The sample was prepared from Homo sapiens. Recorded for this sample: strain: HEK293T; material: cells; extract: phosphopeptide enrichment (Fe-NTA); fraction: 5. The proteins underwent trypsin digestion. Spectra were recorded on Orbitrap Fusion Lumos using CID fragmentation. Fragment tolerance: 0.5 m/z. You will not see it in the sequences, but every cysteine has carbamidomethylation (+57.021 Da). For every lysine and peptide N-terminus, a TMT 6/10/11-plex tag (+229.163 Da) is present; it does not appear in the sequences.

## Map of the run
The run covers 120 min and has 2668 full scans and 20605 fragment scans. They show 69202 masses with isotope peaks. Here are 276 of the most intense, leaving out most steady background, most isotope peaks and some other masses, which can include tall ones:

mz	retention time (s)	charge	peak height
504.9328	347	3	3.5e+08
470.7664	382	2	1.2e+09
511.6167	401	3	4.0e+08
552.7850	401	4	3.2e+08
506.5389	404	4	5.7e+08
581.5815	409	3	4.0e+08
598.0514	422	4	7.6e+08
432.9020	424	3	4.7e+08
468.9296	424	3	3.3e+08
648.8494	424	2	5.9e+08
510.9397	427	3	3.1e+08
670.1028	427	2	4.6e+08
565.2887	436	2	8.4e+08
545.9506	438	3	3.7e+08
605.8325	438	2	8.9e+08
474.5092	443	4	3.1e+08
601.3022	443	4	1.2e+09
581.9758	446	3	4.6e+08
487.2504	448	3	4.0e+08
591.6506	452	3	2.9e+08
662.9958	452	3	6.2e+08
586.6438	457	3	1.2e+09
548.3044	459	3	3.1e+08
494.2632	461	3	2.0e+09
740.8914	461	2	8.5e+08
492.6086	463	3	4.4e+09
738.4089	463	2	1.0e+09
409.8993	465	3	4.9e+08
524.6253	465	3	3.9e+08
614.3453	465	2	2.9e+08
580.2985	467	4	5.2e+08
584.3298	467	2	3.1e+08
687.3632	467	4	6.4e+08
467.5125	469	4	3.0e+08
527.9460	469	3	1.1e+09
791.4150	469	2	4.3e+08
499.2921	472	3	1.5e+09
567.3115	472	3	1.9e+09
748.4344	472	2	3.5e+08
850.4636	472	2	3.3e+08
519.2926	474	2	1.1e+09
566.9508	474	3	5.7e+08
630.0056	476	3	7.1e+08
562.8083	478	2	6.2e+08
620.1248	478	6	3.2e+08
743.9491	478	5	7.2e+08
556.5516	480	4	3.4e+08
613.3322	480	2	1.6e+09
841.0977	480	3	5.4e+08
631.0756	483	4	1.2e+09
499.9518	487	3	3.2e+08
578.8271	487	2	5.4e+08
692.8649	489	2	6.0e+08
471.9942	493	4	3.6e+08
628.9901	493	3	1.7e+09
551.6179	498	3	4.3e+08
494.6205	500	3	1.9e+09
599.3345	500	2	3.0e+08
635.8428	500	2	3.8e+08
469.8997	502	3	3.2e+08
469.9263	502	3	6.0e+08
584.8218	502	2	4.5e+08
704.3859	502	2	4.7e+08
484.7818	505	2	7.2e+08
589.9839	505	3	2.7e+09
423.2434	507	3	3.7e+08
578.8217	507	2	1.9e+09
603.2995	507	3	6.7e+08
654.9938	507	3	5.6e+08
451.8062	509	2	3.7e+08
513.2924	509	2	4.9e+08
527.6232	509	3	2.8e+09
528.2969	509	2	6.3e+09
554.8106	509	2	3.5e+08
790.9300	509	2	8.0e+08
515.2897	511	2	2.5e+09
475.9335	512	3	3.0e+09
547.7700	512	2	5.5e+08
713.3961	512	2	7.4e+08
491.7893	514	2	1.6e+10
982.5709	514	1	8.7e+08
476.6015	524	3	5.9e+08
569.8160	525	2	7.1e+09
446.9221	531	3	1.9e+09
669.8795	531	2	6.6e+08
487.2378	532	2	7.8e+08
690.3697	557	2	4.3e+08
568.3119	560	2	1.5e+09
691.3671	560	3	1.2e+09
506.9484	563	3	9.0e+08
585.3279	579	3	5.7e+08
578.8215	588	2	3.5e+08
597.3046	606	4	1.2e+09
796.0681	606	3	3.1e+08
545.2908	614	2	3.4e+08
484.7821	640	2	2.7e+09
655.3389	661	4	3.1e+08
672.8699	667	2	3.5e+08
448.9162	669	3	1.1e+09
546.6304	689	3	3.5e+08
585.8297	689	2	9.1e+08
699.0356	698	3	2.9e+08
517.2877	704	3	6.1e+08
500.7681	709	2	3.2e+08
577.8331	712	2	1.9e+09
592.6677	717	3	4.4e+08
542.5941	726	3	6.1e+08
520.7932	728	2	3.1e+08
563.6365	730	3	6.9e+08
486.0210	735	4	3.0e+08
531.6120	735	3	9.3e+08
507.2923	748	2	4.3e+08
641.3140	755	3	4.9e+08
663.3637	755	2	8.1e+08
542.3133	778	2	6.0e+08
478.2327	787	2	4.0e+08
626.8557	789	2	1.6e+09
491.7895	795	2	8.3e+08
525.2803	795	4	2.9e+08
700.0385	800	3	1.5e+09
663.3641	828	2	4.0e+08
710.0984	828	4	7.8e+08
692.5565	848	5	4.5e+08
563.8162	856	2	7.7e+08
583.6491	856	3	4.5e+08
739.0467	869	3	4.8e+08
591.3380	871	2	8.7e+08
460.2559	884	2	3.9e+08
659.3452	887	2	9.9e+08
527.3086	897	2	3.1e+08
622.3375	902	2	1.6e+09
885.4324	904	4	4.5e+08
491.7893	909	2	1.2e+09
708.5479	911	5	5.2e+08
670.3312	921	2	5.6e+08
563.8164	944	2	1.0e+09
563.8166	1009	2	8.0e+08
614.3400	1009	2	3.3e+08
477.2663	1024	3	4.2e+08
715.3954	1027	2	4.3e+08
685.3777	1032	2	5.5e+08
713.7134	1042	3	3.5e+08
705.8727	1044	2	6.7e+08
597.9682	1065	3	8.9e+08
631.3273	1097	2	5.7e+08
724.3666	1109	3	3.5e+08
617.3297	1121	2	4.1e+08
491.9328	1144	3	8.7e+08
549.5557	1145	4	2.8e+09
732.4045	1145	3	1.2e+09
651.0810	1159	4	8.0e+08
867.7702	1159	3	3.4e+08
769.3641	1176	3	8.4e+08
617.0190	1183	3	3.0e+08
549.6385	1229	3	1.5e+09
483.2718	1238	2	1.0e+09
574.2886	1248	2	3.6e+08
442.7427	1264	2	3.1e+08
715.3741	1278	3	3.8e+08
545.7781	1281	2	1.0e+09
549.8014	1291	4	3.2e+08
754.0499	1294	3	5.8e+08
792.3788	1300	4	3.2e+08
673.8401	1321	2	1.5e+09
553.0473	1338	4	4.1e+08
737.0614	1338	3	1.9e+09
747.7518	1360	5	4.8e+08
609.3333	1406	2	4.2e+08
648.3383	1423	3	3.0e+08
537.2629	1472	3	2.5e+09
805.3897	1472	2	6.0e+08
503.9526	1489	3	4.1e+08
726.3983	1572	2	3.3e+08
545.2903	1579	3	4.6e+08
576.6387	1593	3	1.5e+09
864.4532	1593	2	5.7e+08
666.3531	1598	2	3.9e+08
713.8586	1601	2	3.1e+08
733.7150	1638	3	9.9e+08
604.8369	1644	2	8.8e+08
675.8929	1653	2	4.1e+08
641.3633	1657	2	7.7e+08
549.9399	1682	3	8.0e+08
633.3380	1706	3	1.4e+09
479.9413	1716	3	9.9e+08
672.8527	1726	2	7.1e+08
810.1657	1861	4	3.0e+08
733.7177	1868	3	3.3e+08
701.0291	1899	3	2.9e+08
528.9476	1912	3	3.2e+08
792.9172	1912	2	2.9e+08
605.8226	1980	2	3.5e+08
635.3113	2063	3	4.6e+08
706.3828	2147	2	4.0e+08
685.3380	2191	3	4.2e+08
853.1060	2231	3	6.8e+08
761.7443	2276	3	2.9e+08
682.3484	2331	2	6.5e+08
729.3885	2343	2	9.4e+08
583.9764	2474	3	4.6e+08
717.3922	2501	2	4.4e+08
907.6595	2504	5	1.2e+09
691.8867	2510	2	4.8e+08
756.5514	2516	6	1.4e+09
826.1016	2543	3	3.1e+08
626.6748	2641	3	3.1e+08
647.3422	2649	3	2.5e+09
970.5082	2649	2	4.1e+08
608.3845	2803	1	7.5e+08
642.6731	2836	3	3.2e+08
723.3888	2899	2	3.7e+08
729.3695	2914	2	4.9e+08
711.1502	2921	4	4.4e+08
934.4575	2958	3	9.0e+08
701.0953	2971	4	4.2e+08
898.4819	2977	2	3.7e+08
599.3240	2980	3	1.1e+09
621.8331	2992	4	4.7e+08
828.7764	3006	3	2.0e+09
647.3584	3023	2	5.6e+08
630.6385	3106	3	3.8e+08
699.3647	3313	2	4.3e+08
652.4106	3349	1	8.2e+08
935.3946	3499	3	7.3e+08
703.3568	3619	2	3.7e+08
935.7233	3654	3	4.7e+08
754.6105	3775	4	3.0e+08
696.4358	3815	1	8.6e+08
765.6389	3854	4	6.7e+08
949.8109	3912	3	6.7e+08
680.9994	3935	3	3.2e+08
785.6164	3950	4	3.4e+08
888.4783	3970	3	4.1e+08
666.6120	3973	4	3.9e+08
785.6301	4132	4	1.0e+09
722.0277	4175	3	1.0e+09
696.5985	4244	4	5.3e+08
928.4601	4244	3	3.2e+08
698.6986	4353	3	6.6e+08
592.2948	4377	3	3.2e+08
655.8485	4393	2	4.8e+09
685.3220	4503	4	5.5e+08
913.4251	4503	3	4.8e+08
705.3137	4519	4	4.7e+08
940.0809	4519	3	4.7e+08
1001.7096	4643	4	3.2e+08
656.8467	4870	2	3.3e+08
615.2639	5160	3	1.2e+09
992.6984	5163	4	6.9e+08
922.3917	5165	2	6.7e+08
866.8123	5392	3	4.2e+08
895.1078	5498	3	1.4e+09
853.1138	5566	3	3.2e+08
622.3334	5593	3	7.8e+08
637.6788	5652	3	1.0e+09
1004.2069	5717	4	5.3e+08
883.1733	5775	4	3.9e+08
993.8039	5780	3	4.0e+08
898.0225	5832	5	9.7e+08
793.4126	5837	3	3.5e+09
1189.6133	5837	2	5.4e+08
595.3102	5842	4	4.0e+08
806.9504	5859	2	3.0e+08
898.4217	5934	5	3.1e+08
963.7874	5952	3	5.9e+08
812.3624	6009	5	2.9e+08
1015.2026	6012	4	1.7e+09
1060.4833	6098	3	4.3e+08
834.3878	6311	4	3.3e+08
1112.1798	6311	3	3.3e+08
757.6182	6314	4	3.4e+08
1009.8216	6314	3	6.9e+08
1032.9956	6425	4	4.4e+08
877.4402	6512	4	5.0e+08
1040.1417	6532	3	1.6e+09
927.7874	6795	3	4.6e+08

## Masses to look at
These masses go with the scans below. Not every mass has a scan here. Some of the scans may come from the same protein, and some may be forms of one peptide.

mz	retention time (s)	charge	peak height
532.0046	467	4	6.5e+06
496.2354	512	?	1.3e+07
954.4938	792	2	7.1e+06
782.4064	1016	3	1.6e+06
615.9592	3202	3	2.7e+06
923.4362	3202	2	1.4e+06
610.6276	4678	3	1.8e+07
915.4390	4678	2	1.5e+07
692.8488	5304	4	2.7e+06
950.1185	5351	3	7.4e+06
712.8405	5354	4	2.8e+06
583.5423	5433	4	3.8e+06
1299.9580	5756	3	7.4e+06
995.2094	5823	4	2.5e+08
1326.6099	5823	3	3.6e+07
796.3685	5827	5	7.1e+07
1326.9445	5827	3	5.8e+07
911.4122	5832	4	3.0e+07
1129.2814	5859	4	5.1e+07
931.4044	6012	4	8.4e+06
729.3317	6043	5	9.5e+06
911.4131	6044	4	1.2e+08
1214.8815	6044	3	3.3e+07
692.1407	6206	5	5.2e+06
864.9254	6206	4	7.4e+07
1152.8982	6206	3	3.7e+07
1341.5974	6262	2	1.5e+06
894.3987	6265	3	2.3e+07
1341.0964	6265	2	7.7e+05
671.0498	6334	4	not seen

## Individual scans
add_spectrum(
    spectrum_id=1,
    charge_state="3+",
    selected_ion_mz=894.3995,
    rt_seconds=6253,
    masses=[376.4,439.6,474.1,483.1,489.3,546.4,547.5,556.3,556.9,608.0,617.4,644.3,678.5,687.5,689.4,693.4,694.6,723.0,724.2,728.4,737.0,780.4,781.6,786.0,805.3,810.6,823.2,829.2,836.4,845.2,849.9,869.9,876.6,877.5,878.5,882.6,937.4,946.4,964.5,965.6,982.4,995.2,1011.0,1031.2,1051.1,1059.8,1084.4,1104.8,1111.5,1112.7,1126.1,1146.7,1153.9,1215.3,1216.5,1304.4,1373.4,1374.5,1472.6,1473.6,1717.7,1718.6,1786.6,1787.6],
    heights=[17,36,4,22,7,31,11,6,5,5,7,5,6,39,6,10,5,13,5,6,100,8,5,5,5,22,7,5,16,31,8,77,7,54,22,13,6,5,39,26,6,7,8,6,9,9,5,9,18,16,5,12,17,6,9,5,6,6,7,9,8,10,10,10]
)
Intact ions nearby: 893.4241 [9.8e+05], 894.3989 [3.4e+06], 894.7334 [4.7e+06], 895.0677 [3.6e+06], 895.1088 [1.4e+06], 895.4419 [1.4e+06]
Possible peptides:
  FDS[Phospho]NEEDSAS[Phospho]VFSPSFGLK [favoured]
  FDS[Phospho]NEEDS[Phospho]ASVFSPSFGLK [outside chance]
The doubt is over which residue is modified.
Protein: DNA topoisomerase 2-beta (TOP2B, Q02880)
Fragment assignments for the leading candidate: {"y1": 376.4, "y2": 489.3, "y3": 546.4, "y4": 693.4, "y5": 780.4, "y6": 877.5, "y6++": 439.6, "y7": 964.5, "y7++": 483.1, "y8": 1111.5, "y8++": 556.3, "y10++": 689.4, "b6": 1031.2, "b9": 1304.4, "b11++": 786.0, "b12": 1717.7, "b18++": 1153.9, "b2-H2O": 474.1, "b8-H2O": 1215.3, "b10-H3PO4": 1373.4, "b10-H3PO4++": 687.5, "b11-H3PO4": 1472.6, "b11-H3PO4++": 737.0, "b12-H3PO4++": 810.6, "b13-H2O": 1786.6, "b18-H3PO4++": 1104.8, "y3 M+1": 547.5, "y4 M+1": 694.6, "y5 M+1": 781.6, "y6 M+1": 878.5, "y7 M+1": 965.6, "b10-H3PO4 M+1": 1374.5, "b12 M+1": 1718.6, "b13-H2O M+1": 1787.6}

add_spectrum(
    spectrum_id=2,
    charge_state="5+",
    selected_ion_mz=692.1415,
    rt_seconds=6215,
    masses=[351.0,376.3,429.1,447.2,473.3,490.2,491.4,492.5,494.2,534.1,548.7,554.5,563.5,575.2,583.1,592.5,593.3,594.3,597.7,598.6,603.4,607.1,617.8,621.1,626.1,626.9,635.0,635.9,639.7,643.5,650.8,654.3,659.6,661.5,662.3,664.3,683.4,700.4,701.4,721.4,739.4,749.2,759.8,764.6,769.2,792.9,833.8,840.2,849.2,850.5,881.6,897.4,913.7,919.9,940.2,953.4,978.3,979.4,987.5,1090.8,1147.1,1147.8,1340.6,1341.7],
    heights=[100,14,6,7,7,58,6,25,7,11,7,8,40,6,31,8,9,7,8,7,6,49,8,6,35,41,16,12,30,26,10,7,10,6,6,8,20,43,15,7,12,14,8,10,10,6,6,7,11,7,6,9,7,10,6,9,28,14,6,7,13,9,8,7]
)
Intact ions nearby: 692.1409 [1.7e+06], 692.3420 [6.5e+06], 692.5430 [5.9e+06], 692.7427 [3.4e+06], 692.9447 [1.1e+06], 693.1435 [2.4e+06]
Possible peptides:
  VEFDEEFSGAPVEGAGEEALT[Phospho]PSVPINK [probable]
  VEFDEEFSGAPVEGAGEEALTPS[Phospho]VPINK [outside chance]
The doubt is over which residue is modified.
Protein: DNA topoisomerase 2-beta (TOP2B, Q02880)
Fragment assignments for the leading candidate: {"y1": 376.3, "y2": 490.2, "y3": 603.4, "y4": 700.4, "y4++": 351.0, "y7++": 492.5, "y8++": 583.1, "y11++": 739.4, "b5": 849.2, "b6": 978.3, "b10": 1340.6, "b15++": 897.4, "b20++": 1147.1, "y4-NH3": 683.4, "y10-H3PO4++ or b9-H2O++": 626.1, "y4 M+1": 701.4, "b6 M+1": 979.4, "b10 M+1": 1341.7}

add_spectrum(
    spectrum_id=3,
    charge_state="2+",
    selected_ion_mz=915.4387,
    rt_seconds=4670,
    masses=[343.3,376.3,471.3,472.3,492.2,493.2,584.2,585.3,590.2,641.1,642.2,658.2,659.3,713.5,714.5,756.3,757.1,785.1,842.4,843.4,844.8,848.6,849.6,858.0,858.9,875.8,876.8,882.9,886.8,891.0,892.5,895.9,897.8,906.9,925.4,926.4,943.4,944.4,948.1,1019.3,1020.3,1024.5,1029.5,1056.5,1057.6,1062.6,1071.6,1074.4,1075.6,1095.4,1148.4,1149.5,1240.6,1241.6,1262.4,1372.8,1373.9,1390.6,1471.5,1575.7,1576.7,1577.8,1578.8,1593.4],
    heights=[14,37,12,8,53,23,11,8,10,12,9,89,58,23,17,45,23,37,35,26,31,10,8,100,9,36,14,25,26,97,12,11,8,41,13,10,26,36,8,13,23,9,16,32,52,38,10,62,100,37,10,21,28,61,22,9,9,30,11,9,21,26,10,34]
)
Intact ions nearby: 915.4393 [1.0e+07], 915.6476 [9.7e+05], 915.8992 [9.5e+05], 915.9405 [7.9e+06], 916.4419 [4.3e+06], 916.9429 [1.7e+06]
Possible peptides:
  LQLEETMPS[Phospho]PYGR [secure]
Protein: DNA topoisomerase 2-beta (TOP2B, Q02880)
Fragment assignments: {"y4": 492.2, "y6": 756.3, "b1": 343.3, "b2": 471.3, "b3": 584.2, "b4": 713.5, "b5": 842.4, "b6": 943.4, "b7": 1074.4, "y5-H2O": 641.1, "y6-H3PO4": 658.2, "y9-H3PO4": 1019.3, "y10-H3PO4": 1148.4, "b6-H2O": 925.4, "b7-H2O": 1056.5, "b9-H3PO4": 1240.6, "precursor-H2O++": 906.9, "y4 M+1": 493.2, "y6 M+1": 757.1}

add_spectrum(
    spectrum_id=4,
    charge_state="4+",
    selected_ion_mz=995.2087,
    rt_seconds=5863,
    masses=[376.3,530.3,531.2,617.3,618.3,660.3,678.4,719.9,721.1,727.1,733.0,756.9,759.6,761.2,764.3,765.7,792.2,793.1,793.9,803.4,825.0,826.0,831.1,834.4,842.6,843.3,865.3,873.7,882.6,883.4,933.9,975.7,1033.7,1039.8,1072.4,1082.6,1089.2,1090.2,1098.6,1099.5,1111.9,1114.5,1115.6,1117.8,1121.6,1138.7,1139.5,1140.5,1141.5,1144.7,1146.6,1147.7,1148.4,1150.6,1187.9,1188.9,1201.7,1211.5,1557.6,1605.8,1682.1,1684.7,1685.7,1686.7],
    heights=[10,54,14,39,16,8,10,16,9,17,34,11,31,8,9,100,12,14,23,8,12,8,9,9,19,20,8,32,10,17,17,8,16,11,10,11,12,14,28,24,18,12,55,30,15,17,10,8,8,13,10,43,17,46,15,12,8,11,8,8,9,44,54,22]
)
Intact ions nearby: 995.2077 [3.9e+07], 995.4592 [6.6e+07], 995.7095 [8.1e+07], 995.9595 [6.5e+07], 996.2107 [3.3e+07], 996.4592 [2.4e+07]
Possible peptides:
  AS[Phospho]PITNDGEDEFVPS[Phospho]DGLDKDEYTFSPGK [uncertain]
  AS[Phospho]PITNDGEDEFVPSDGLDKDEYT[Phospho]FSPGK [outside chance]
  AS[Phospho]PITNDGEDEFVPSDGLDKDEY[Phospho]TFSPGK [outside chance]
The doubt is over which residue is modified.
Protein: DNA topoisomerase 2-beta (TOP2B, Q02880), if the peptide is right
Fragment assignments for the leading candidate: {"y1": 376.3, "y3": 530.3, "y4": 617.3, "y5": 764.3, "y16++": 1147.7, "y16+++": 765.7, "b4": 678.4, "b13": 1684.7, "b18++": 1117.8, "y15-H2O++": 1090.2, "y17-H3PO4++": 1148.4, "b4-H2O": 660.3, "b10-H3PO4": 1211.5, "b14-H3PO4++": 842.6, "b14-H2O++": 882.6, "y15+++ or y16-H3PO4+++": 733.0, "y26+++ or y16-H2O++": 1138.7, "y3 M+1": 531.2, "y4 M+1": 618.3, "b13 M+1": 1685.7}

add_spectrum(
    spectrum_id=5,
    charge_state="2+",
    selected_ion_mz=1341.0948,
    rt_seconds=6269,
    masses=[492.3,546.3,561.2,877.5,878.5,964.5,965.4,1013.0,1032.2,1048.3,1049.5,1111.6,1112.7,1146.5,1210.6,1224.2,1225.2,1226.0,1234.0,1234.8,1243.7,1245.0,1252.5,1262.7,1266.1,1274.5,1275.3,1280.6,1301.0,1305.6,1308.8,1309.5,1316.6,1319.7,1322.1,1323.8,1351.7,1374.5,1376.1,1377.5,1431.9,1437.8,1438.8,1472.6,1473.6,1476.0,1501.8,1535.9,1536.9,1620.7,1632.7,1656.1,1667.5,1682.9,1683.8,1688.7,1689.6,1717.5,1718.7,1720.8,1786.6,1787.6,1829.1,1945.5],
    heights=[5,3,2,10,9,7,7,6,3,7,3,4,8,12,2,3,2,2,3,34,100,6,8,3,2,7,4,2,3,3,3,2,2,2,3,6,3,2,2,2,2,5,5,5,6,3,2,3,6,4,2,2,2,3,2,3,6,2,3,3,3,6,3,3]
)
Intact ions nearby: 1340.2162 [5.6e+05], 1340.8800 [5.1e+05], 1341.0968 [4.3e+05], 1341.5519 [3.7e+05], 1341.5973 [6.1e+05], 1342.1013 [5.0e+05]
Possible peptides:
  FDS[Phospho]NEEDSAS[Phospho]VFSPSFGLK [favoured]
  FDS[Phospho]NEEDS[Phospho]ASVFSPSFGLK [outside chance]
The doubt is over which residue is modified.
Protein: DNA topoisomerase 2-beta (TOP2B, Q02880)
Fragment assignments for the leading candidate: {"y3": 546.3, "y6": 877.5, "y7": 964.5, "y8": 1111.6, "y9": 1210.6, "y10": 1377.5, "y12": 1535.9, "b2": 492.3, "b7": 1146.5, "b12": 1717.5, "y12-H3PO4": 1437.8, "y13-H2O": 1632.7, "b3-H3PO4": 561.2, "b7-H3PO4": 1048.3, "b11-H3PO4": 1472.6, "b13-H2O": 1786.6, "b13-NH3": 1787.6, "a12": 1689.6, "b7-H3PO4 M+1": 1049.5, "y12-H3PO4 M+1": 1438.8, "b11-H3PO4 M+1": 1473.6}

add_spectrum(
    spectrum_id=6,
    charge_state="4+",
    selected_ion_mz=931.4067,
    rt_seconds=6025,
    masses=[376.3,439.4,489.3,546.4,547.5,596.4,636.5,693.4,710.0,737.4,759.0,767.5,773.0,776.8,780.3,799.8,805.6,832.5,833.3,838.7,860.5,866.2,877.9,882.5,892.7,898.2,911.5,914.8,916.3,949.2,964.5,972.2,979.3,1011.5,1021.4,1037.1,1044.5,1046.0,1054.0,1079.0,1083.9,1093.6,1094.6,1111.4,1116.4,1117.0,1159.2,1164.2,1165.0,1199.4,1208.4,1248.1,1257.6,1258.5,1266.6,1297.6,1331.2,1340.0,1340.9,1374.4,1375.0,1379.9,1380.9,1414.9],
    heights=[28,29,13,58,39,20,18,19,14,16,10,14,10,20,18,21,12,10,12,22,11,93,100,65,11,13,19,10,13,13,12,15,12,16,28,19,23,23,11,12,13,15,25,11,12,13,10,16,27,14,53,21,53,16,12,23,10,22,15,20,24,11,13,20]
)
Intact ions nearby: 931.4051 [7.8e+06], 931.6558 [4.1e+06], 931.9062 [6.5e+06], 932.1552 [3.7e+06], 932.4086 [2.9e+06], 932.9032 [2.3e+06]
Possible peptides:
  S[Phospho]EDDSAKFDS[Phospho]NEEDS[Phospho]ASVFSPSFGLK [outside chance]
  SEDDS[Phospho]AKFDS[Phospho]NEEDS[Phospho]ASVFSPSFGLK [outside chance]
  S[Phospho]EDDSAKFDS[Phospho]NEEDSAS[Phospho]VFSPSFGLK [outside chance]
  SEDDS[Phospho]AKFDS[Phospho]NEEDSAS[Phospho]VFSPSFGLK [outside chance]
The doubt is over which residue is modified.
Protein: DNA topoisomerase 2-beta (TOP2B, Q02880), if the peptide is right
Fragment assignments for the leading candidate: {"y1": 376.3, "y2": 489.3, "y3": 546.4, "y4": 693.4, "y6": 877.9, "y6++": 439.4, "y7": 964.5, "b7++": 636.5, "b8++": 710.0, "b9++": 767.5, "b13++": 1037.1, "y8-H2O": 1093.6, "b17-H3PO4++": 1208.4, "b17-H2O++": 1248.1, "b19-H3PO4++": 1331.2, "b14++ or y8-NH3": 1094.6, "y10 or b18-H2O++": 1297.6}

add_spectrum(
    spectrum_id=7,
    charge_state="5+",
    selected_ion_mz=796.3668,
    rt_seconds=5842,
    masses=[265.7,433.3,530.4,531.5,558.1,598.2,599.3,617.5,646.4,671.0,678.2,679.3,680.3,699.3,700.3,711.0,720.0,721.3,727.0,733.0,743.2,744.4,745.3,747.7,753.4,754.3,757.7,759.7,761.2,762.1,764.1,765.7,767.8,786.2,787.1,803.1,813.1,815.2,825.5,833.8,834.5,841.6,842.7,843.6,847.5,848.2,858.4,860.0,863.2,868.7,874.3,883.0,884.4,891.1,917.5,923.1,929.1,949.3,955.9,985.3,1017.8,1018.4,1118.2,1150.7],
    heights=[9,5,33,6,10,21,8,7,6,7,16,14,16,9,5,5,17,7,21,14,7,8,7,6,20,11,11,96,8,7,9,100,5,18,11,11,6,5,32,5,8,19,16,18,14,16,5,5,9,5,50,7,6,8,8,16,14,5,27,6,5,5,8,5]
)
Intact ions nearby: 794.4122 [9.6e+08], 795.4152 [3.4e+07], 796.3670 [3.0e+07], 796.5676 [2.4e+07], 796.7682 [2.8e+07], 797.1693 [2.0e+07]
Possible peptides:
  AS[Phospho]PITNDGEDEFVPSDGLDKDEYTFS[Phospho]PGK [outside chance]
  ASPITNDGEDEFVPS[Phospho]DGLDKDEYTFS[Phospho]PGK [outside chance]
  AS[Phospho]PITNDGEDEFVPS[Phospho]DGLDKDEYTFSPGK [outside chance]
  AS[Phospho]PITNDGEDEFVPSDGLDKDEYT[Phospho]FSPGK [outside chance]
The doubt is over which residue is modified.
Protein: DNA topoisomerase 2-beta (TOP2B, Q02880), if the peptide is right
Fragment assignments for the leading candidate: {"y2": 433.3, "y3": 530.4, "y3++": 265.7, "y16+++": 765.7, "y20+++": 929.1, "b4": 678.2, "b11++": 720.0, "y4-NH3": 680.3, "y6-H3PO4": 847.5, "y3 M+1": 531.5}

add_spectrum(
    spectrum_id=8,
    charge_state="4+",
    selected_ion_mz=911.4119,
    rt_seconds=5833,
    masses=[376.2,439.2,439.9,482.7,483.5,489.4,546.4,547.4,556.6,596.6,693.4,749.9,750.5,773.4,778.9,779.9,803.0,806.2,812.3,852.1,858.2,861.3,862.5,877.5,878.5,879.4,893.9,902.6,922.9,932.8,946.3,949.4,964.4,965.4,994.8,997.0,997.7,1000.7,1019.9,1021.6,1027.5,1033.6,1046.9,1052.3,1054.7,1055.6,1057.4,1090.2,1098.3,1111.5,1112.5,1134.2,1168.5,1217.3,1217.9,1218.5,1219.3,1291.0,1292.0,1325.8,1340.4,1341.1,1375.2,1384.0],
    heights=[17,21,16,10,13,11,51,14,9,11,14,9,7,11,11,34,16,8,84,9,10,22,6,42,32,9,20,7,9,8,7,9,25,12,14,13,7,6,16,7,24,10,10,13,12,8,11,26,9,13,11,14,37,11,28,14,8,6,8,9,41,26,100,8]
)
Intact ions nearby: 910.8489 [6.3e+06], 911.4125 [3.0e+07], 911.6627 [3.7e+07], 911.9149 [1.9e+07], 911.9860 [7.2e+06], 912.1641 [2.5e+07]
Possible peptides:
  SEDDSAKFDS[Phospho]NEEDSAS[Phospho]VFSPSFGLK [outside chance]
  SEDDSAKFDS[Phospho]NEEDS[Phospho]ASVFSPSFGLK [outside chance]
  S[Phospho]EDDSAKFDSNEEDSAS[Phospho]VFSPSFGLK [outside chance]
  SEDDS[Phospho]AKFDSNEEDSAS[Phospho]VFSPSFGLK [outside chance]
The doubt is over which residue is modified.
Protein: DNA topoisomerase 2-beta (TOP2B, Q02880), if the peptide is right
Fragment assignments for the leading candidate: {"y1": 376.2, "y2": 489.4, "y3": 546.4, "y4": 693.4, "y6": 877.5, "y6++": 439.2, "y7": 964.4, "y7++": 482.7, "y8": 1111.5, "b7++": 596.6, "b13++": 997.0, "b14++": 1054.7, "b19++": 1340.4, "b17-H3PO4++": 1168.5, "b19-H3PO4++": 1291.0, "y3 M+1": 547.4, "y7 M+1": 965.4, "y8 M+1": 1112.5}

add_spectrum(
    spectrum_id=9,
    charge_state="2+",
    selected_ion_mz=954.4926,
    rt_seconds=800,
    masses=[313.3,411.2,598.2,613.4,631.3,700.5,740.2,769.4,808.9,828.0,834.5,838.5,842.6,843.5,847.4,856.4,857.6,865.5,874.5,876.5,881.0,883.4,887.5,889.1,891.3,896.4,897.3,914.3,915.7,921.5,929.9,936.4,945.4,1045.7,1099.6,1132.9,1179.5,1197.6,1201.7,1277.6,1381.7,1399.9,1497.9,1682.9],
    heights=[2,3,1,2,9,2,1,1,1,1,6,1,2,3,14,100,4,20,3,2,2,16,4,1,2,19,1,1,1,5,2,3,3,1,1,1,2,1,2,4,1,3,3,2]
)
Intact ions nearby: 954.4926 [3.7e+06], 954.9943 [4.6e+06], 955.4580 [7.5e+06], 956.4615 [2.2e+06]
Possible peptides:
  T[Phospho]PTSS[Phospho]GKPSAK [uncertain]
  T[Phospho]PTS[Phospho]SGKPSAK [outside chance]
  T[Phospho]PT[Phospho]SSGKPSAK [outside chance]
The doubt is over which residue is modified.
Protein: DNA topoisomerase 2-beta (TOP2B, Q02880)
Fragment assignments for the leading candidate: {"y4": 631.3, "y10": 1497.9, "b1": 411.2, "b7": 1277.6, "y4-H2O": 613.4, "y8-H3PO4": 1201.7, "y10-H3PO4": 1399.9, "y10-H3PO4++": 700.5, "b7-H3PO4": 1179.5}

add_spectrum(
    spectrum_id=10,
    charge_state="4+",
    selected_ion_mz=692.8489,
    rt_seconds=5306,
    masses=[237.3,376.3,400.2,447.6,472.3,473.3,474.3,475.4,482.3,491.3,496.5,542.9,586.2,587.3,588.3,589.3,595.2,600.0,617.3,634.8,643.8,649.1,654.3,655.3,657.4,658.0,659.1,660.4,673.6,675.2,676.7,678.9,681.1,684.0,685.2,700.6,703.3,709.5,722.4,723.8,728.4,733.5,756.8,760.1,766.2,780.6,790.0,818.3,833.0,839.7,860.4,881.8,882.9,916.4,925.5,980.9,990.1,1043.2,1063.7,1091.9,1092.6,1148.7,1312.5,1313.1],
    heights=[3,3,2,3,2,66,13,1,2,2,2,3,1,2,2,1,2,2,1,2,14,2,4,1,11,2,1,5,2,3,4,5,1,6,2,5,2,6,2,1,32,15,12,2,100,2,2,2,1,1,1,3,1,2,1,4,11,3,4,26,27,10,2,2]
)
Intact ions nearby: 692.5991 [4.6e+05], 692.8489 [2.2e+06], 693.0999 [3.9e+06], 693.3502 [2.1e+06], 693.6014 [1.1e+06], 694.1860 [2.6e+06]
Possible peptides:
  KVVEAVNS[Phospho]DS[Phospho]DSEFGIPK [favoured]
  KVVEAVNSDS[Phospho]DS[Phospho]EFGIPK [outside chance]
  KVVEAVNS[Phospho]DSDS[Phospho]EFGIPK [outside chance]
The doubt is over which residue is modified.
Protein: DNA topoisomerase 2-beta (TOP2B, Q02880)
Fragment assignments for the leading candidate: {"y1": 376.3, "y2": 473.3, "y2++": 237.3, "b1": 587.3, "b6++": 542.9, "b11++": 881.8, "b13++": 990.1, "b14++": 1063.7, "b16++": 1148.7, "b13-H2O++": 980.9, "b15-H3PO4++": 1043.2, "y17++ or b15++": 1091.9, "y2 M+1": 474.3}

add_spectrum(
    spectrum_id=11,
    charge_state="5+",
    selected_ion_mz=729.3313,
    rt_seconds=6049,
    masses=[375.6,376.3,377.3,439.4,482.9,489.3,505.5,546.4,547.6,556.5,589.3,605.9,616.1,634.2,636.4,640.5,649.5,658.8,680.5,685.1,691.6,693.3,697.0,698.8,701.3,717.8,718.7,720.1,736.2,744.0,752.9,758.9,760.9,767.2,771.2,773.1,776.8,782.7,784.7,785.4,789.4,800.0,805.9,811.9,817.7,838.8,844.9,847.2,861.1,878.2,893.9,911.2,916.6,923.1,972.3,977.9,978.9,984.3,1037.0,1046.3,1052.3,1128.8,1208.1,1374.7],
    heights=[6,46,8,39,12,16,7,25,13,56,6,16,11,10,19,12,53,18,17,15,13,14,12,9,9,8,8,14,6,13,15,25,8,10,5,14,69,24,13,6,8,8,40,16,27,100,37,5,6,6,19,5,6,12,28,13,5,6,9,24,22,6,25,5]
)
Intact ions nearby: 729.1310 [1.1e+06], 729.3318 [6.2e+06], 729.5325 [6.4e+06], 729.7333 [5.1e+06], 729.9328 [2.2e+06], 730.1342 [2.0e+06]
Possible peptides:
  SEDDS[Phospho]AKFDS[Phospho]NEEDSASVFSPSFGLK [outside chance]
  S[Phospho]EDDSAKFDS[Phospho]NEEDSASVFSPSFGLK [outside chance]
  SEDDS[Phospho]AKFDSNEEDS[Phospho]ASVFSPSFGLK [outside chance]
  SEDDS[Phospho]AKFDSNEEDSAS[Phospho]VFSPSFGLK [outside chance]
The doubt is over which residue is modified.
Protein: DNA topoisomerase 2-beta (TOP2B, Q02880), if the peptide is right
Fragment assignments for the leading candidate: {"y1": 376.3, "y2": 489.3, "y3": 546.4, "y4": 693.3, "y6++": 439.4, "y7++": 482.9, "y8++": 556.5, "y9++": 605.9, "y10++": 649.5, "y11++": 685.1, "b7++": 636.4, "b13++": 1037.0, "b17-H2O++": 1208.1, "b20-H2O++": 1374.7, "y16++ or b12++": 972.3, "y1 M+1": 377.3}

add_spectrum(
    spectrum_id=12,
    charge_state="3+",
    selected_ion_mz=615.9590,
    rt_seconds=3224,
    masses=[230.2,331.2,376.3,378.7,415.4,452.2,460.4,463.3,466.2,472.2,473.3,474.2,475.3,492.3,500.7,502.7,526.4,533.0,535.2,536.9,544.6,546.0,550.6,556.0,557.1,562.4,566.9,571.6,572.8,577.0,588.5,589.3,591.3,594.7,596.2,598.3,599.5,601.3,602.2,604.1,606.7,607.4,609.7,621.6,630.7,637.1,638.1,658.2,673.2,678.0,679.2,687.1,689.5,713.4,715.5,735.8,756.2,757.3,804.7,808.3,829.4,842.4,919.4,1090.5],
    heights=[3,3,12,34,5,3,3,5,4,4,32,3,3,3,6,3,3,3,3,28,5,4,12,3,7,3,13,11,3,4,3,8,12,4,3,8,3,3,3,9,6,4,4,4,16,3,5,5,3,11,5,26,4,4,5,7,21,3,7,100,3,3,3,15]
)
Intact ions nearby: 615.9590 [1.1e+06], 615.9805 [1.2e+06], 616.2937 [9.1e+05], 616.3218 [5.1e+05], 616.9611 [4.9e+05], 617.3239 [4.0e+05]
Compared with scan 3, the neutral mass is about 15.99 Da heavier. Shared peaks include that scan's b4, b5, y4 and y6. Shifted by that mass: that scan's b7 to 1090.5.
Possible peptides:
  LQLEETM[Oxidation]PS[Phospho]PYGR [probable]
Protein: DNA topoisomerase 2-beta (TOP2B, Q02880)
Fragment assignments: {"y4": 492.3, "y6": 756.2, "y6++": 378.7, "y7++": 452.2, "y8++": 502.7, "y9++": 566.9, "b4": 713.4, "b5": 842.4, "b7": 1090.5, "b9++": 678.0, "b11++": 808.3, "b7-H2O++": 536.9, "y6 M+1": 757.3}

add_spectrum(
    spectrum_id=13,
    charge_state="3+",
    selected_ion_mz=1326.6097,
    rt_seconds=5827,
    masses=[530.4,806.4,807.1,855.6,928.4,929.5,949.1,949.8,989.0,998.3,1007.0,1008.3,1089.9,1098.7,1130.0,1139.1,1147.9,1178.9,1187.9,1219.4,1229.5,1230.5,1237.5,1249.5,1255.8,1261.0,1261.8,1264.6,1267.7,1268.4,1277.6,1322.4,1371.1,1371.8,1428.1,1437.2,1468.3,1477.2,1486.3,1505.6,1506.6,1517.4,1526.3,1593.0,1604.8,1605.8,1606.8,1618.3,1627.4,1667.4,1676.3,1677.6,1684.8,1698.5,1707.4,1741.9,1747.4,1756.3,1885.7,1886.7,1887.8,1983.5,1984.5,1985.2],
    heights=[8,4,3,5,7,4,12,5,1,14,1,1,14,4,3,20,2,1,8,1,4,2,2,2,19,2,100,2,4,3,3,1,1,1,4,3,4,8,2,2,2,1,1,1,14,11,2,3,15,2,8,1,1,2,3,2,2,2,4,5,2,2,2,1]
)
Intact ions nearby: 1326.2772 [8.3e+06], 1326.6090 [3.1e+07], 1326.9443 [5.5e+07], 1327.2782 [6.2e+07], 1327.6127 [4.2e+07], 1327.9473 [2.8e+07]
Possible peptides:
  ASPITNDGEDEFVPS[Phospho]DGLDKDEYTFS[Phospho]PGK [probable]
  ASPITNDGEDEFVPS[Phospho]DGLDKDEYT[Phospho]FSPGK [outside chance]
The doubt is over which residue is modified.
Protein: DNA topoisomerase 2-beta (TOP2B, Q02880)
Fragment assignments for the leading candidate: {"y3": 530.4, "y10++": 855.6, "y13++": 998.3, "y15++": 1139.1, "b10": 1229.5, "b13": 1604.8, "y10-H3PO4++": 806.4, "y13-H3PO4++": 949.1, "y15-H3PO4++": 1089.9, "y15-H2O++": 1130.0, "y18-H3PO4++": 1261.8, "b16-H3PO4": 1885.7, "b23-H3PO4++": 1468.3, "b10 M+1": 1230.5, "b13 M+1": 1605.8, "b16-H3PO4 M+1": 1886.7}

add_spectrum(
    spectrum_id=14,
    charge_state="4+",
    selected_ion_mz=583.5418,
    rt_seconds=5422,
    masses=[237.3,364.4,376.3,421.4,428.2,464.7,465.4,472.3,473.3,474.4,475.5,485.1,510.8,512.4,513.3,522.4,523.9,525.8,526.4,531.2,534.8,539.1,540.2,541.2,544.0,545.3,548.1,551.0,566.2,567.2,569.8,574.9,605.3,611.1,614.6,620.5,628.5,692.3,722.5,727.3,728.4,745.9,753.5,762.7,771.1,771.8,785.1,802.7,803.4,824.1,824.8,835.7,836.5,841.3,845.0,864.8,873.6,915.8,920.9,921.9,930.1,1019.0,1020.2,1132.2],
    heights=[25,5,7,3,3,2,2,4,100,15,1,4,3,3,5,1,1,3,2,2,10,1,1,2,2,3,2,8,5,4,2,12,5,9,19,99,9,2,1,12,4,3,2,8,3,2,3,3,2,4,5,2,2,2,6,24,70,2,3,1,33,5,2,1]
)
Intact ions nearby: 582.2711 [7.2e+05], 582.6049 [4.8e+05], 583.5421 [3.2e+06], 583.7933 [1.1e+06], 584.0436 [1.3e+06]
Possible peptides:
  VVEAVNSDSDS[Phospho]EFGIPK [uncertain]
  VVEAVNSDS[Phospho]DSEFGIPK [uncertain]
  VVEAVNS[Phospho]DSDSEFGIPK [outside chance]
The doubt is over which residue is modified.
Protein: DNA topoisomerase 2-beta (TOP2B, Q02880)
Fragment assignments for the leading candidate: {"y1": 376.3, "y2": 473.3, "y2++": 237.3, "y7++": 544.0, "y11++": 745.9, "b2": 428.2, "b4": 628.5, "b5": 727.3, "b13++": 845.0, "b14++": 873.6, "b15++": 930.1, "b8-H2O++": 513.3, "b10-H2O++": 614.6, "b12-H2O++": 762.7, "b15-H2O++": 920.9, "b14-H2O++ or b14-NH3++": 864.8, "y2 M+1": 474.4, "b5 M+1": 728.4}

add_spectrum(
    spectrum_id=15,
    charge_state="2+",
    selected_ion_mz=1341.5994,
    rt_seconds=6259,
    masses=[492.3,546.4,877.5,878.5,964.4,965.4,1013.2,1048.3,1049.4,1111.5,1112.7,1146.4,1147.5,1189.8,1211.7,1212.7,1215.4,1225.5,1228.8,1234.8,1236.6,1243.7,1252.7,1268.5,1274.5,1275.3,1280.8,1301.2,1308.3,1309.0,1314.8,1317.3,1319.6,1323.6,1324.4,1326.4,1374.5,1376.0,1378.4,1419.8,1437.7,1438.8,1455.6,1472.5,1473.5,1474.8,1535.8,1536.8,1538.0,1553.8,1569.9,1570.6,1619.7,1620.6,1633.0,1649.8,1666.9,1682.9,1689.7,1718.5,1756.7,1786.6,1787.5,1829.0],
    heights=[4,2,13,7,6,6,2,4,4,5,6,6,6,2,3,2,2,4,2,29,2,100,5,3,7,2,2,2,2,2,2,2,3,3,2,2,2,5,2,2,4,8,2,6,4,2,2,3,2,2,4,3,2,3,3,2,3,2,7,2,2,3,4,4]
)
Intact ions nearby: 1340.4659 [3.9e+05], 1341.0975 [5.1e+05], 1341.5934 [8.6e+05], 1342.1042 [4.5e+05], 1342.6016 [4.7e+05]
Possible peptides:
  FDS[Phospho]NEEDS[Phospho]ASVFSPSFGLK selected as M+1 [uncertain]
  FDS[Phospho]NEEDSAS[Phospho]VFSPSFGLK selected as M+1 [outside chance]
The doubt is over which residue is modified.
Protein: DNA topoisomerase 2-beta (TOP2B, Q02880)
Fragment assignments for the leading candidate: {"y3": 546.4, "y6": 877.5, "y7": 964.4, "y8": 1111.5, "y12": 1535.8, "b2": 492.3, "b7": 1146.4, "b11": 1570.6, "y10-NH3": 1280.8, "y12-H3PO4": 1437.7, "b6-H2O": 1013.2, "b7-H3PO4": 1048.3, "b8-H3PO4": 1215.4, "b11-H3PO4": 1472.5, "b12-H3PO4": 1619.7, "b13-H2O": 1786.6, "b13-NH3": 1787.5, "y6 M+1": 878.5, "b7 M+1": 1147.5, "b11-H3PO4 M+1": 1473.5, "b12-H3PO4 M+1": 1620.6}

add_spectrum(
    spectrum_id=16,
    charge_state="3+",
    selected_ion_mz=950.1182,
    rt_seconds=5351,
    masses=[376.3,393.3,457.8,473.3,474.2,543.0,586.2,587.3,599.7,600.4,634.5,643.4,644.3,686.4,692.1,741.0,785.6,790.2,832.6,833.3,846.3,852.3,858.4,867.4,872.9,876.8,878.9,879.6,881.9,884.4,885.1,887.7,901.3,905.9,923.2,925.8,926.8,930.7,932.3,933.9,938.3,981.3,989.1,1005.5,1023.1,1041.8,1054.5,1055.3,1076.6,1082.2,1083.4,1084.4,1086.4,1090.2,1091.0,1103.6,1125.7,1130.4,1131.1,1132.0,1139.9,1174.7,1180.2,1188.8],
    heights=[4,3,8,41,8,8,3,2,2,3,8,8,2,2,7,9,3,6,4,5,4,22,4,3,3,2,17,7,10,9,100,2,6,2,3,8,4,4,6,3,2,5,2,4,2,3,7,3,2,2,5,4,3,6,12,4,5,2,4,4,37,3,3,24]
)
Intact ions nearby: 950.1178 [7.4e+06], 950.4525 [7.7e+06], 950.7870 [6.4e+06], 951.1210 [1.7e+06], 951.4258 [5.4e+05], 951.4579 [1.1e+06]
Possible peptides:
  KVVEAVNS[Phospho]DS[Phospho]DS[Phospho]EFGIPK [secure]
Protein: DNA topoisomerase 2-beta (TOP2B, Q02880)
Fragment assignments: {"y1": 376.3, "y2": 473.3, "y3": 586.2, "y4": 643.4, "y7": 1086.4, "y13++": 932.3, "b2": 686.4, "b3": 785.6, "b6++": 543.0, "b9++": 741.0, "b11++": 881.9, "b16++": 1188.8, "b8-H3PO4++": 634.5, "b9-H3PO4++": 692.1, "b14-H3PO4++": 1054.5, "b16-H3PO4++": 1139.9, "y2 M+1": 474.2, "y4 M+1": 644.3}

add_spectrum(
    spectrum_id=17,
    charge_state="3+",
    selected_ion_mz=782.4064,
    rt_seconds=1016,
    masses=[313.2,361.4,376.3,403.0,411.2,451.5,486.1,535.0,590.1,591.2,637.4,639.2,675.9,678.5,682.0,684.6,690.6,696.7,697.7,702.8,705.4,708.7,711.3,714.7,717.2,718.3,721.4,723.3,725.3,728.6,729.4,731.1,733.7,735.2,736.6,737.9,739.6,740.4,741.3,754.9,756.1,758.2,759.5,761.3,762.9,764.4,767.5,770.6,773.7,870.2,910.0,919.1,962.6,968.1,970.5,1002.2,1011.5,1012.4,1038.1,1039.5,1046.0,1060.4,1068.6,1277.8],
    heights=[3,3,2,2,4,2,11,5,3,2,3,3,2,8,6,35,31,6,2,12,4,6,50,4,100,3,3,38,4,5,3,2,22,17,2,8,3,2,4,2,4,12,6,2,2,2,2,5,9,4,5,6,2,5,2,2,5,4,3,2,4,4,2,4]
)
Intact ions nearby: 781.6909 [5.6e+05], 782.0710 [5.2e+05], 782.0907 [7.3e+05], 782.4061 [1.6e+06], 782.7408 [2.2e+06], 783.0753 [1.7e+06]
Possible peptides:
  T[Phospho]PTS[Phospho]SGKPS[Phospho]AKK [uncertain]
  T[Phospho]PT[Phospho]SSGKPS[Phospho]AKK [outside chance]
  T[Phospho]PTSS[Phospho]GKPS[Phospho]AKK [outside chance]
The doubt is over which residue is modified.
Protein: DNA topoisomerase 2-beta (TOP2B, Q02880)
Fragment assignments for the leading candidate: {"y1": 376.3, "y5": 1068.6, "y11++": 968.1, "b1": 411.2, "y5-H3PO4": 970.5, "y5-H3PO4++": 486.1, "y8-H3PO4++": 736.6, "y11-H3PO4++": 919.1, "y2 or y7-NH3++": 733.7, "b4-H2O or b10-H3PO4++": 758.2}

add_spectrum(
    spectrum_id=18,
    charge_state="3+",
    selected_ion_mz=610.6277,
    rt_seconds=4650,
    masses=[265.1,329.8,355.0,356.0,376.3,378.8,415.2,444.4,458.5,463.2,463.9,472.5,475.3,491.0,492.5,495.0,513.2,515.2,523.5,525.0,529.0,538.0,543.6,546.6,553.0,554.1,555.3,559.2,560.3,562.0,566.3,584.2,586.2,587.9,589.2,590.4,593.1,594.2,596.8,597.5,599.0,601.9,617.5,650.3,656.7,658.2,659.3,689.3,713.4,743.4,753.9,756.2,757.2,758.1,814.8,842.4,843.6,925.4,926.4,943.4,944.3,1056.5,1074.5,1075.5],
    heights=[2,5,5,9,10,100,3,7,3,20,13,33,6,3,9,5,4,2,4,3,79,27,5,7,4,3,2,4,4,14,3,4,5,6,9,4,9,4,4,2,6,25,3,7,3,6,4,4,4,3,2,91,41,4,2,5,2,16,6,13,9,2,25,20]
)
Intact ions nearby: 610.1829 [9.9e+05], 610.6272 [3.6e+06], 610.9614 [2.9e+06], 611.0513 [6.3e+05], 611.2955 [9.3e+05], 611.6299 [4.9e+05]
Same neutral mass as scan 3, in a different charge state and at about the same time. The peaks in common include that scan's b4, b5, b6, b7 and y6.
Possible peptides:
  LQLEETMPS[Phospho]PYGR [probable]
  LQLEETMPSPY[Phospho]GR [outside chance]
The doubt is over which residue is modified.
Protein: DNA topoisomerase 2-beta (TOP2B, Q02880)
Fragment assignments for the leading candidate: {"y6": 756.2, "y6++": 378.8, "y9++": 559.2, "b4": 713.4, "b5": 842.4, "b6": 943.4, "b6++": 472.5, "b7": 1074.5, "b7++": 538.0, "y6-H3PO4": 658.2, "b3-H2O": 566.3, "b6-H2O": 925.4, "b6-H2O++": 463.2, "b7-H2O++": 529.0, "y6 M+1": 757.2, "b6 M+1": 944.3, "b7 M+1": 1075.5}

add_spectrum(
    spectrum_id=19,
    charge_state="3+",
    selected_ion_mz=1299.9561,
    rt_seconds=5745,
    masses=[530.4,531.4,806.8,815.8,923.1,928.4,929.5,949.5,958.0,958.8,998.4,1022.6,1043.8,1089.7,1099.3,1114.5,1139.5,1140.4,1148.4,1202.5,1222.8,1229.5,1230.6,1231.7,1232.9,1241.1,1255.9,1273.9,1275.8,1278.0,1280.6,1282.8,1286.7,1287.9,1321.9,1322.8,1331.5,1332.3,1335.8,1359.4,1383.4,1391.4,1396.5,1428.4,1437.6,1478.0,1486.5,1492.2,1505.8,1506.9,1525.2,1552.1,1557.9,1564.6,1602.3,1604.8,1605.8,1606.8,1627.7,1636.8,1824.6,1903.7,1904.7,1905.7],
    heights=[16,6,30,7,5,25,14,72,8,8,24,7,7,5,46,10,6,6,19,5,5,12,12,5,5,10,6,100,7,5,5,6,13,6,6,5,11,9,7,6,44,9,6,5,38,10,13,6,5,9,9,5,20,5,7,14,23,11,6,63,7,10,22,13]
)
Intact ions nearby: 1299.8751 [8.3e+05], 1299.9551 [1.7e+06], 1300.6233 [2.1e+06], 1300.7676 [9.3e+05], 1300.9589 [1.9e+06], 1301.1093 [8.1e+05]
Against scan 13, the neutral mass is about 79.96 Da lighter. The peaks in common include that scan's b10, b13, y3 and y13++. Moved by the same mass, divided by the ion's charge: scan 13's y15++ to 1099.3.
Possible peptides:
  ASPITNDGEDEFVPSDGLDKDEYTFS[Phospho]PGK [favoured]
  ASPITNDGEDEFVPSDGLDKDEYT[Phospho]FSPGK [outside chance]
The doubt is over which residue is modified.
Protein: DNA topoisomerase 2-beta (TOP2B, Q02880)
Fragment assignments for the leading candidate: {"y3": 530.4, "y13++": 998.4, "y15++": 1099.3, "b7": 928.4, "b9": 1114.5, "b10": 1229.5, "b12": 1505.8, "b13": 1604.8, "b16": 1903.7, "b20++": 1273.9, "b21++": 1331.5, "y8-H3PO4": 1139.5, "y13-H3PO4++": 949.5, "y17-H3PO4++": 1148.4, "y3 M+1": 531.4, "b7 M+1": 929.5}

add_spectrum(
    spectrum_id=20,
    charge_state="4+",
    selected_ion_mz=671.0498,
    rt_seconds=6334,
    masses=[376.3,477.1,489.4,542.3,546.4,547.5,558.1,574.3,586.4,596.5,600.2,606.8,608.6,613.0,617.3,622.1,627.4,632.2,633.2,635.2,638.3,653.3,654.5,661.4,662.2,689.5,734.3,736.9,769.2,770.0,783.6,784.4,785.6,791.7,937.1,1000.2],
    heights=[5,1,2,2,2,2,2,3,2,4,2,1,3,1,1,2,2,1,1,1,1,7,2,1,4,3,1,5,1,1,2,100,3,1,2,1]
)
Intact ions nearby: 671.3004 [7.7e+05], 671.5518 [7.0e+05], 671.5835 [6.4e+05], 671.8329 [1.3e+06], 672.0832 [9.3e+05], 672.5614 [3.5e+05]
Possible peptides:
  FDS[Phospho]NEEDSASVFS[Phospho]PSFGLK [outside chance]
  FDSNEEDS[Phospho]ASVFS[Phospho]PSFGLK [outside chance]
  FDSNEEDSAS[Phospho]VFS[Phospho]PSFGLK [outside chance]
  FDS[Phospho]NEEDSASVFSPS[Phospho]FGLK [outside chance]
The doubt is over which residue is modified.
Protein: DNA topoisomerase 2-beta (TOP2B, Q02880), if the peptide is right
Fragment assignments for the leading candidate: {"y1": 376.3, "y3": 546.4, "y8++": 596.5, "y10++": 689.5, "b11-H2O++": 736.9}

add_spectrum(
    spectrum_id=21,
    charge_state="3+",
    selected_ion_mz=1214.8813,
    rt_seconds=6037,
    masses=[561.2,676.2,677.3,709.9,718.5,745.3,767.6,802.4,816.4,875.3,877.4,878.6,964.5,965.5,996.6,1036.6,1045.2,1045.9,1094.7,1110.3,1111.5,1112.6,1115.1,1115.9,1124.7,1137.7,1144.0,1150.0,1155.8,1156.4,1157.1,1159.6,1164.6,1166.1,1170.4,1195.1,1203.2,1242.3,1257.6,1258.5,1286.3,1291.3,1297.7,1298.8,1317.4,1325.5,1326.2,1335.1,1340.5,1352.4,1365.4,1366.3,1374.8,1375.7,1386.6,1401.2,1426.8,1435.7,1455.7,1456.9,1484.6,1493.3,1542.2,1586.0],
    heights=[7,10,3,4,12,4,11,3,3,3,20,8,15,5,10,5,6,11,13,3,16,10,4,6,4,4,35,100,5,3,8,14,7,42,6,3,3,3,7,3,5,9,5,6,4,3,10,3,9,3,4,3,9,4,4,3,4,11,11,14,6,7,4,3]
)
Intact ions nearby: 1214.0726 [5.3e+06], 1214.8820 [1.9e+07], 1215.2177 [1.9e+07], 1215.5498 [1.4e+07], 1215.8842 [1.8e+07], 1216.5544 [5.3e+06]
Possible peptides:
  SEDDS[Phospho]AKFDS[Phospho]NEEDSASVFSPSFGLK [probable]
  SEDDS[Phospho]AKFDSNEEDS[Phospho]ASVFSPSFGLK [outside chance]
The doubt is over which residue is modified.
Protein: DNA topoisomerase 2-beta (TOP2B, Q02880)
Fragment assignments for the leading candidate: {"y6": 877.4, "y7": 964.5, "y8": 1111.5, "y10": 1297.7, "y12": 1455.7, "b3": 561.2, "b4": 676.2, "b9++": 767.6, "b14++": 1094.7, "b19++": 1340.5, "b5-H3PO4": 745.3, "b6-H3PO4": 816.4, "b9-H3PO4": 1435.7, "b9-H3PO4++": 718.5, "b14-H3PO4++": 1045.9, "b19-H3PO4++": 1291.3, "b20-H3PO4++": 1335.1, "b22-H3PO4++": 1426.8, "b20-H2O++ or b20-NH3++": 1374.8, "b4 M+1": 677.3, "y6 M+1": 878.6, "y7 M+1": 965.5, "y8 M+1": 1112.6}

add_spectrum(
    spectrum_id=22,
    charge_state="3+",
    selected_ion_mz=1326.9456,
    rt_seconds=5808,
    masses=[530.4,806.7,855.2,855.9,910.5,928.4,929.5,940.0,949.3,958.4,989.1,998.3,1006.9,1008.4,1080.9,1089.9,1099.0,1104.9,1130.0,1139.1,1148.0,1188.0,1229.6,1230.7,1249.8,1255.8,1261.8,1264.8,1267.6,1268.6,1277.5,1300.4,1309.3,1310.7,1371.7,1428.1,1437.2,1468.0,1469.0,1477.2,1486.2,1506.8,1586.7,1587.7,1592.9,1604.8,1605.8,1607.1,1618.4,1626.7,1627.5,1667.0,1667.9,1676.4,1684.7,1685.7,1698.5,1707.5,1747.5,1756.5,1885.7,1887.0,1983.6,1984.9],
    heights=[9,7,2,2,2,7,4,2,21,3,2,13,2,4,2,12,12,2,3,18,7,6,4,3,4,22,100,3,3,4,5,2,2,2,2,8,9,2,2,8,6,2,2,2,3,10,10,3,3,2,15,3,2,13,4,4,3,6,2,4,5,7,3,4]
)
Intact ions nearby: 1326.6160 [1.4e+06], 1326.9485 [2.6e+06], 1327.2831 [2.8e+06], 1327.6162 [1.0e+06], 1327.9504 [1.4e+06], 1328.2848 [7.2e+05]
Possible peptides:
  ASPITNDGEDEFVPS[Phospho]DGLDKDEYTFS[Phospho]PGK selected as M+1 [uncertain]
  AS[Phospho]PITNDGEDEFVPSDGLDKDEYTFS[Phospho]PGK selected as M+1 [outside chance]
  ASPITN[Deamidated]DGEDEFVPS[Phospho]DGLDKDEYTFS[Phospho]PGK [outside chance]
Protein: DNA topoisomerase 2-beta (TOP2B, Q02880), if the peptide is right
Fragment assignments for the leading candidate: {"y3": 530.4, "y13++": 998.3, "y15++": 1139.1, "b10": 1229.6, "b13": 1604.8, "y10-H3PO4++": 806.7, "y13-H3PO4++": 949.3, "y15-H3PO4++": 1089.9, "y15-H2O++": 1130.0, "y18-H3PO4++": 1261.8, "y26-H3PO4++": 1698.5, "b13-H2O": 1586.7, "b20-H3PO4++": 1264.8, "b10 M+1": 1230.7, "b13-H2O M+1": 1587.7, "b13 M+1": 1605.8}

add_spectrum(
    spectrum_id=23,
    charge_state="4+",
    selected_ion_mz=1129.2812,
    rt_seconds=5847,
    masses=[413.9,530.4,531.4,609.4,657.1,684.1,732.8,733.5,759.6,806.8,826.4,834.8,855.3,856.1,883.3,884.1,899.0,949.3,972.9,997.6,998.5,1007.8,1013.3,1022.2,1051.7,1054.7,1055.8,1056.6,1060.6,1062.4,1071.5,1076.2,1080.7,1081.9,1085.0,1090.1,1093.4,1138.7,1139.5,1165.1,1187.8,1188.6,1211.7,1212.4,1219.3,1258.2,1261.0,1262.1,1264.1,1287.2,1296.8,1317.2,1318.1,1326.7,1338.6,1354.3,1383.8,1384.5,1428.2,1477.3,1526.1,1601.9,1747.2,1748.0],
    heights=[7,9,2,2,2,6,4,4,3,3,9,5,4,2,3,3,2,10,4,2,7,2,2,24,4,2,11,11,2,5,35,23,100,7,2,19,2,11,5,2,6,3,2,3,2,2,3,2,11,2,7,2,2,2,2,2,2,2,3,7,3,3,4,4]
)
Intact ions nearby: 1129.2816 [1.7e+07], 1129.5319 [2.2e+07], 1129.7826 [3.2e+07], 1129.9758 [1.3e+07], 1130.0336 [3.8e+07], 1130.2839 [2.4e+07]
Possible peptides:
  VKAS[Phospho]PITNDGEDEFVPS[Phospho]DGLDKDEYTFS[Phospho]PGK [favoured]
  VKASPIT[Phospho]NDGEDEFVPS[Phospho]DGLDKDEYTFS[Phospho]PGK [outside chance]
The doubt is over which residue is modified.
Protein: DNA topoisomerase 2-beta (TOP2B, Q02880), if the peptide is right
Fragment assignments for the leading candidate: {"y3": 530.4, "y16++": 1187.8, "b15++": 1071.5, "y10-H3PO4++": 806.8, "y13-H3PO4++": 949.3, "y15-H3PO4++": 1090.1, "y16-H3PO4++": 1138.7, "y20-H3PO4++": 1383.8, "b4-H3PO4++": 413.9, "b9-H3PO4++": 684.1, "b20-H3PO4++": 1296.8, "b21-H3PO4++": 1354.3, "y14++ or y23+++": 1055.8, "y3 M+1": 531.4}

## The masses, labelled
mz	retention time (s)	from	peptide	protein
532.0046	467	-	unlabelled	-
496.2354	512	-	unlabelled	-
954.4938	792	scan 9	T[Phospho]PTSS[Phospho]GKPSAK (site uncertain)	TOP2B
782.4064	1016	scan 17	T[Phospho]PTS[Phospho]SGKPS[Phospho]AKK (site uncertain)	TOP2B
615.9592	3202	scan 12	LQLEETM[Oxidation]PS[Phospho]PYGR	TOP2B
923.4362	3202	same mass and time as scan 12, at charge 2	LQLEETM[Oxidation]PS[Phospho]PYGR	TOP2B
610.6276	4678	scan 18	LQLEETMPS[Phospho]PYGR (site uncertain)	TOP2B
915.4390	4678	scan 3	LQLEETMPS[Phospho]PYGR	TOP2B
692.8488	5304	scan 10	KVVEAVNS[Phospho]DS[Phospho]DSEFGIPK (site uncertain)	TOP2B
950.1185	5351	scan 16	KVVEAVNS[Phospho]DS[Phospho]DS[Phospho]EFGIPK	TOP2B
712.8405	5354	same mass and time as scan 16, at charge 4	KVVEAVNS[Phospho]DS[Phospho]DS[Phospho]EFGIPK	TOP2B
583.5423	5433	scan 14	VVEAVNSDSDS[Phospho]EFGIPK (site uncertain)	TOP2B
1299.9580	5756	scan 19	ASPITNDGEDEFVPSDGLDKDEYTFS[Phospho]PGK (site uncertain)	TOP2B
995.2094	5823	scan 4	AS[Phospho]PITNDGEDEFVPS[Phospho]DGLDKDEYTFSPGK (only a guess)	TOP2B, if the peptide is right
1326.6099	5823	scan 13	ASPITNDGEDEFVPS[Phospho]DGLDKDEYTFS[Phospho]PGK (site uncertain)	TOP2B
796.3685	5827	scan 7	AS[Phospho]PITNDGEDEFVPSDGLDKDEYTFS[Phospho]PGK (only a guess)	TOP2B, if the peptide is right
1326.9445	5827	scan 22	ASPITNDGEDEFVPS[Phospho]DGLDKDEYTFS[Phospho]PGK selected as M+1 (only a guess)	TOP2B, if the peptide is right
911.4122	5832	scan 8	SEDDSAKFDS[Phospho]NEEDSAS[Phospho]VFSPSFGLK (only a guess)	TOP2B, if the peptide is right
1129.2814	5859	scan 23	VKAS[Phospho]PITNDGEDEFVPS[Phospho]DGLDKDEYTFS[Phospho]PGK (uncertain)	TOP2B, if the peptide is right
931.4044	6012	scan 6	S[Phospho]EDDSAKFDS[Phospho]NEEDS[Phospho]ASVFSPSFGLK (only a guess)	TOP2B, if the peptide is right
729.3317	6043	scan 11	SEDDS[Phospho]AKFDS[Phospho]NEEDSASVFSPSFGLK (only a guess)	TOP2B, if the peptide is right
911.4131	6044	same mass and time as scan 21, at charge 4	SEDDS[Phospho]AKFDS[Phospho]NEEDSASVFSPSFGLK (site uncertain)	TOP2B
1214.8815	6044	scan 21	SEDDS[Phospho]AKFDS[Phospho]NEEDSASVFSPSFGLK (site uncertain)	TOP2B
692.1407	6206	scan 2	VEFDEEFSGAPVEGAGEEALT[Phospho]PSVPINK (site uncertain)	TOP2B
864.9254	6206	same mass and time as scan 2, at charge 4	VEFDEEFSGAPVEGAGEEALT[Phospho]PSVPINK (site uncertain)	TOP2B
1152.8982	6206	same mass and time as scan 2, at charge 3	VEFDEEFSGAPVEGAGEEALT[Phospho]PSVPINK (site uncertain)	TOP2B
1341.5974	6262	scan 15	FDS[Phospho]NEEDS[Phospho]ASVFSPSFGLK selected as M+1 (site uncertain)	TOP2B
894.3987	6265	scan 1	FDS[Phospho]NEEDSAS[Phospho]VFSPSFGLK (site uncertain)	TOP2B
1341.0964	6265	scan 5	FDS[Phospho]NEEDSAS[Phospho]VFSPSFGLK (site uncertain)	TOP2B
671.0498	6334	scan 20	FDS[Phospho]NEEDSASVFS[Phospho]PSFGLK (only a guess)	TOP2B, if the peptide is right

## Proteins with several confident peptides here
- Scans 1, 2, 3, 5, 9, 10, 12, 13, 14, 15, 16, 17, 18, 19 and 21: 9 peptides of DNA topoisomerase 2-beta (TOP2B, Q02880). These scans cover residues 1228-1240, 1272-1299, 1317-1328, 1399-1427, 1457-1482 and 1515-1532 of its 1626 residues. Scans 4, 6, 7, 8, 11, 20, 22 and 23 may belong here too.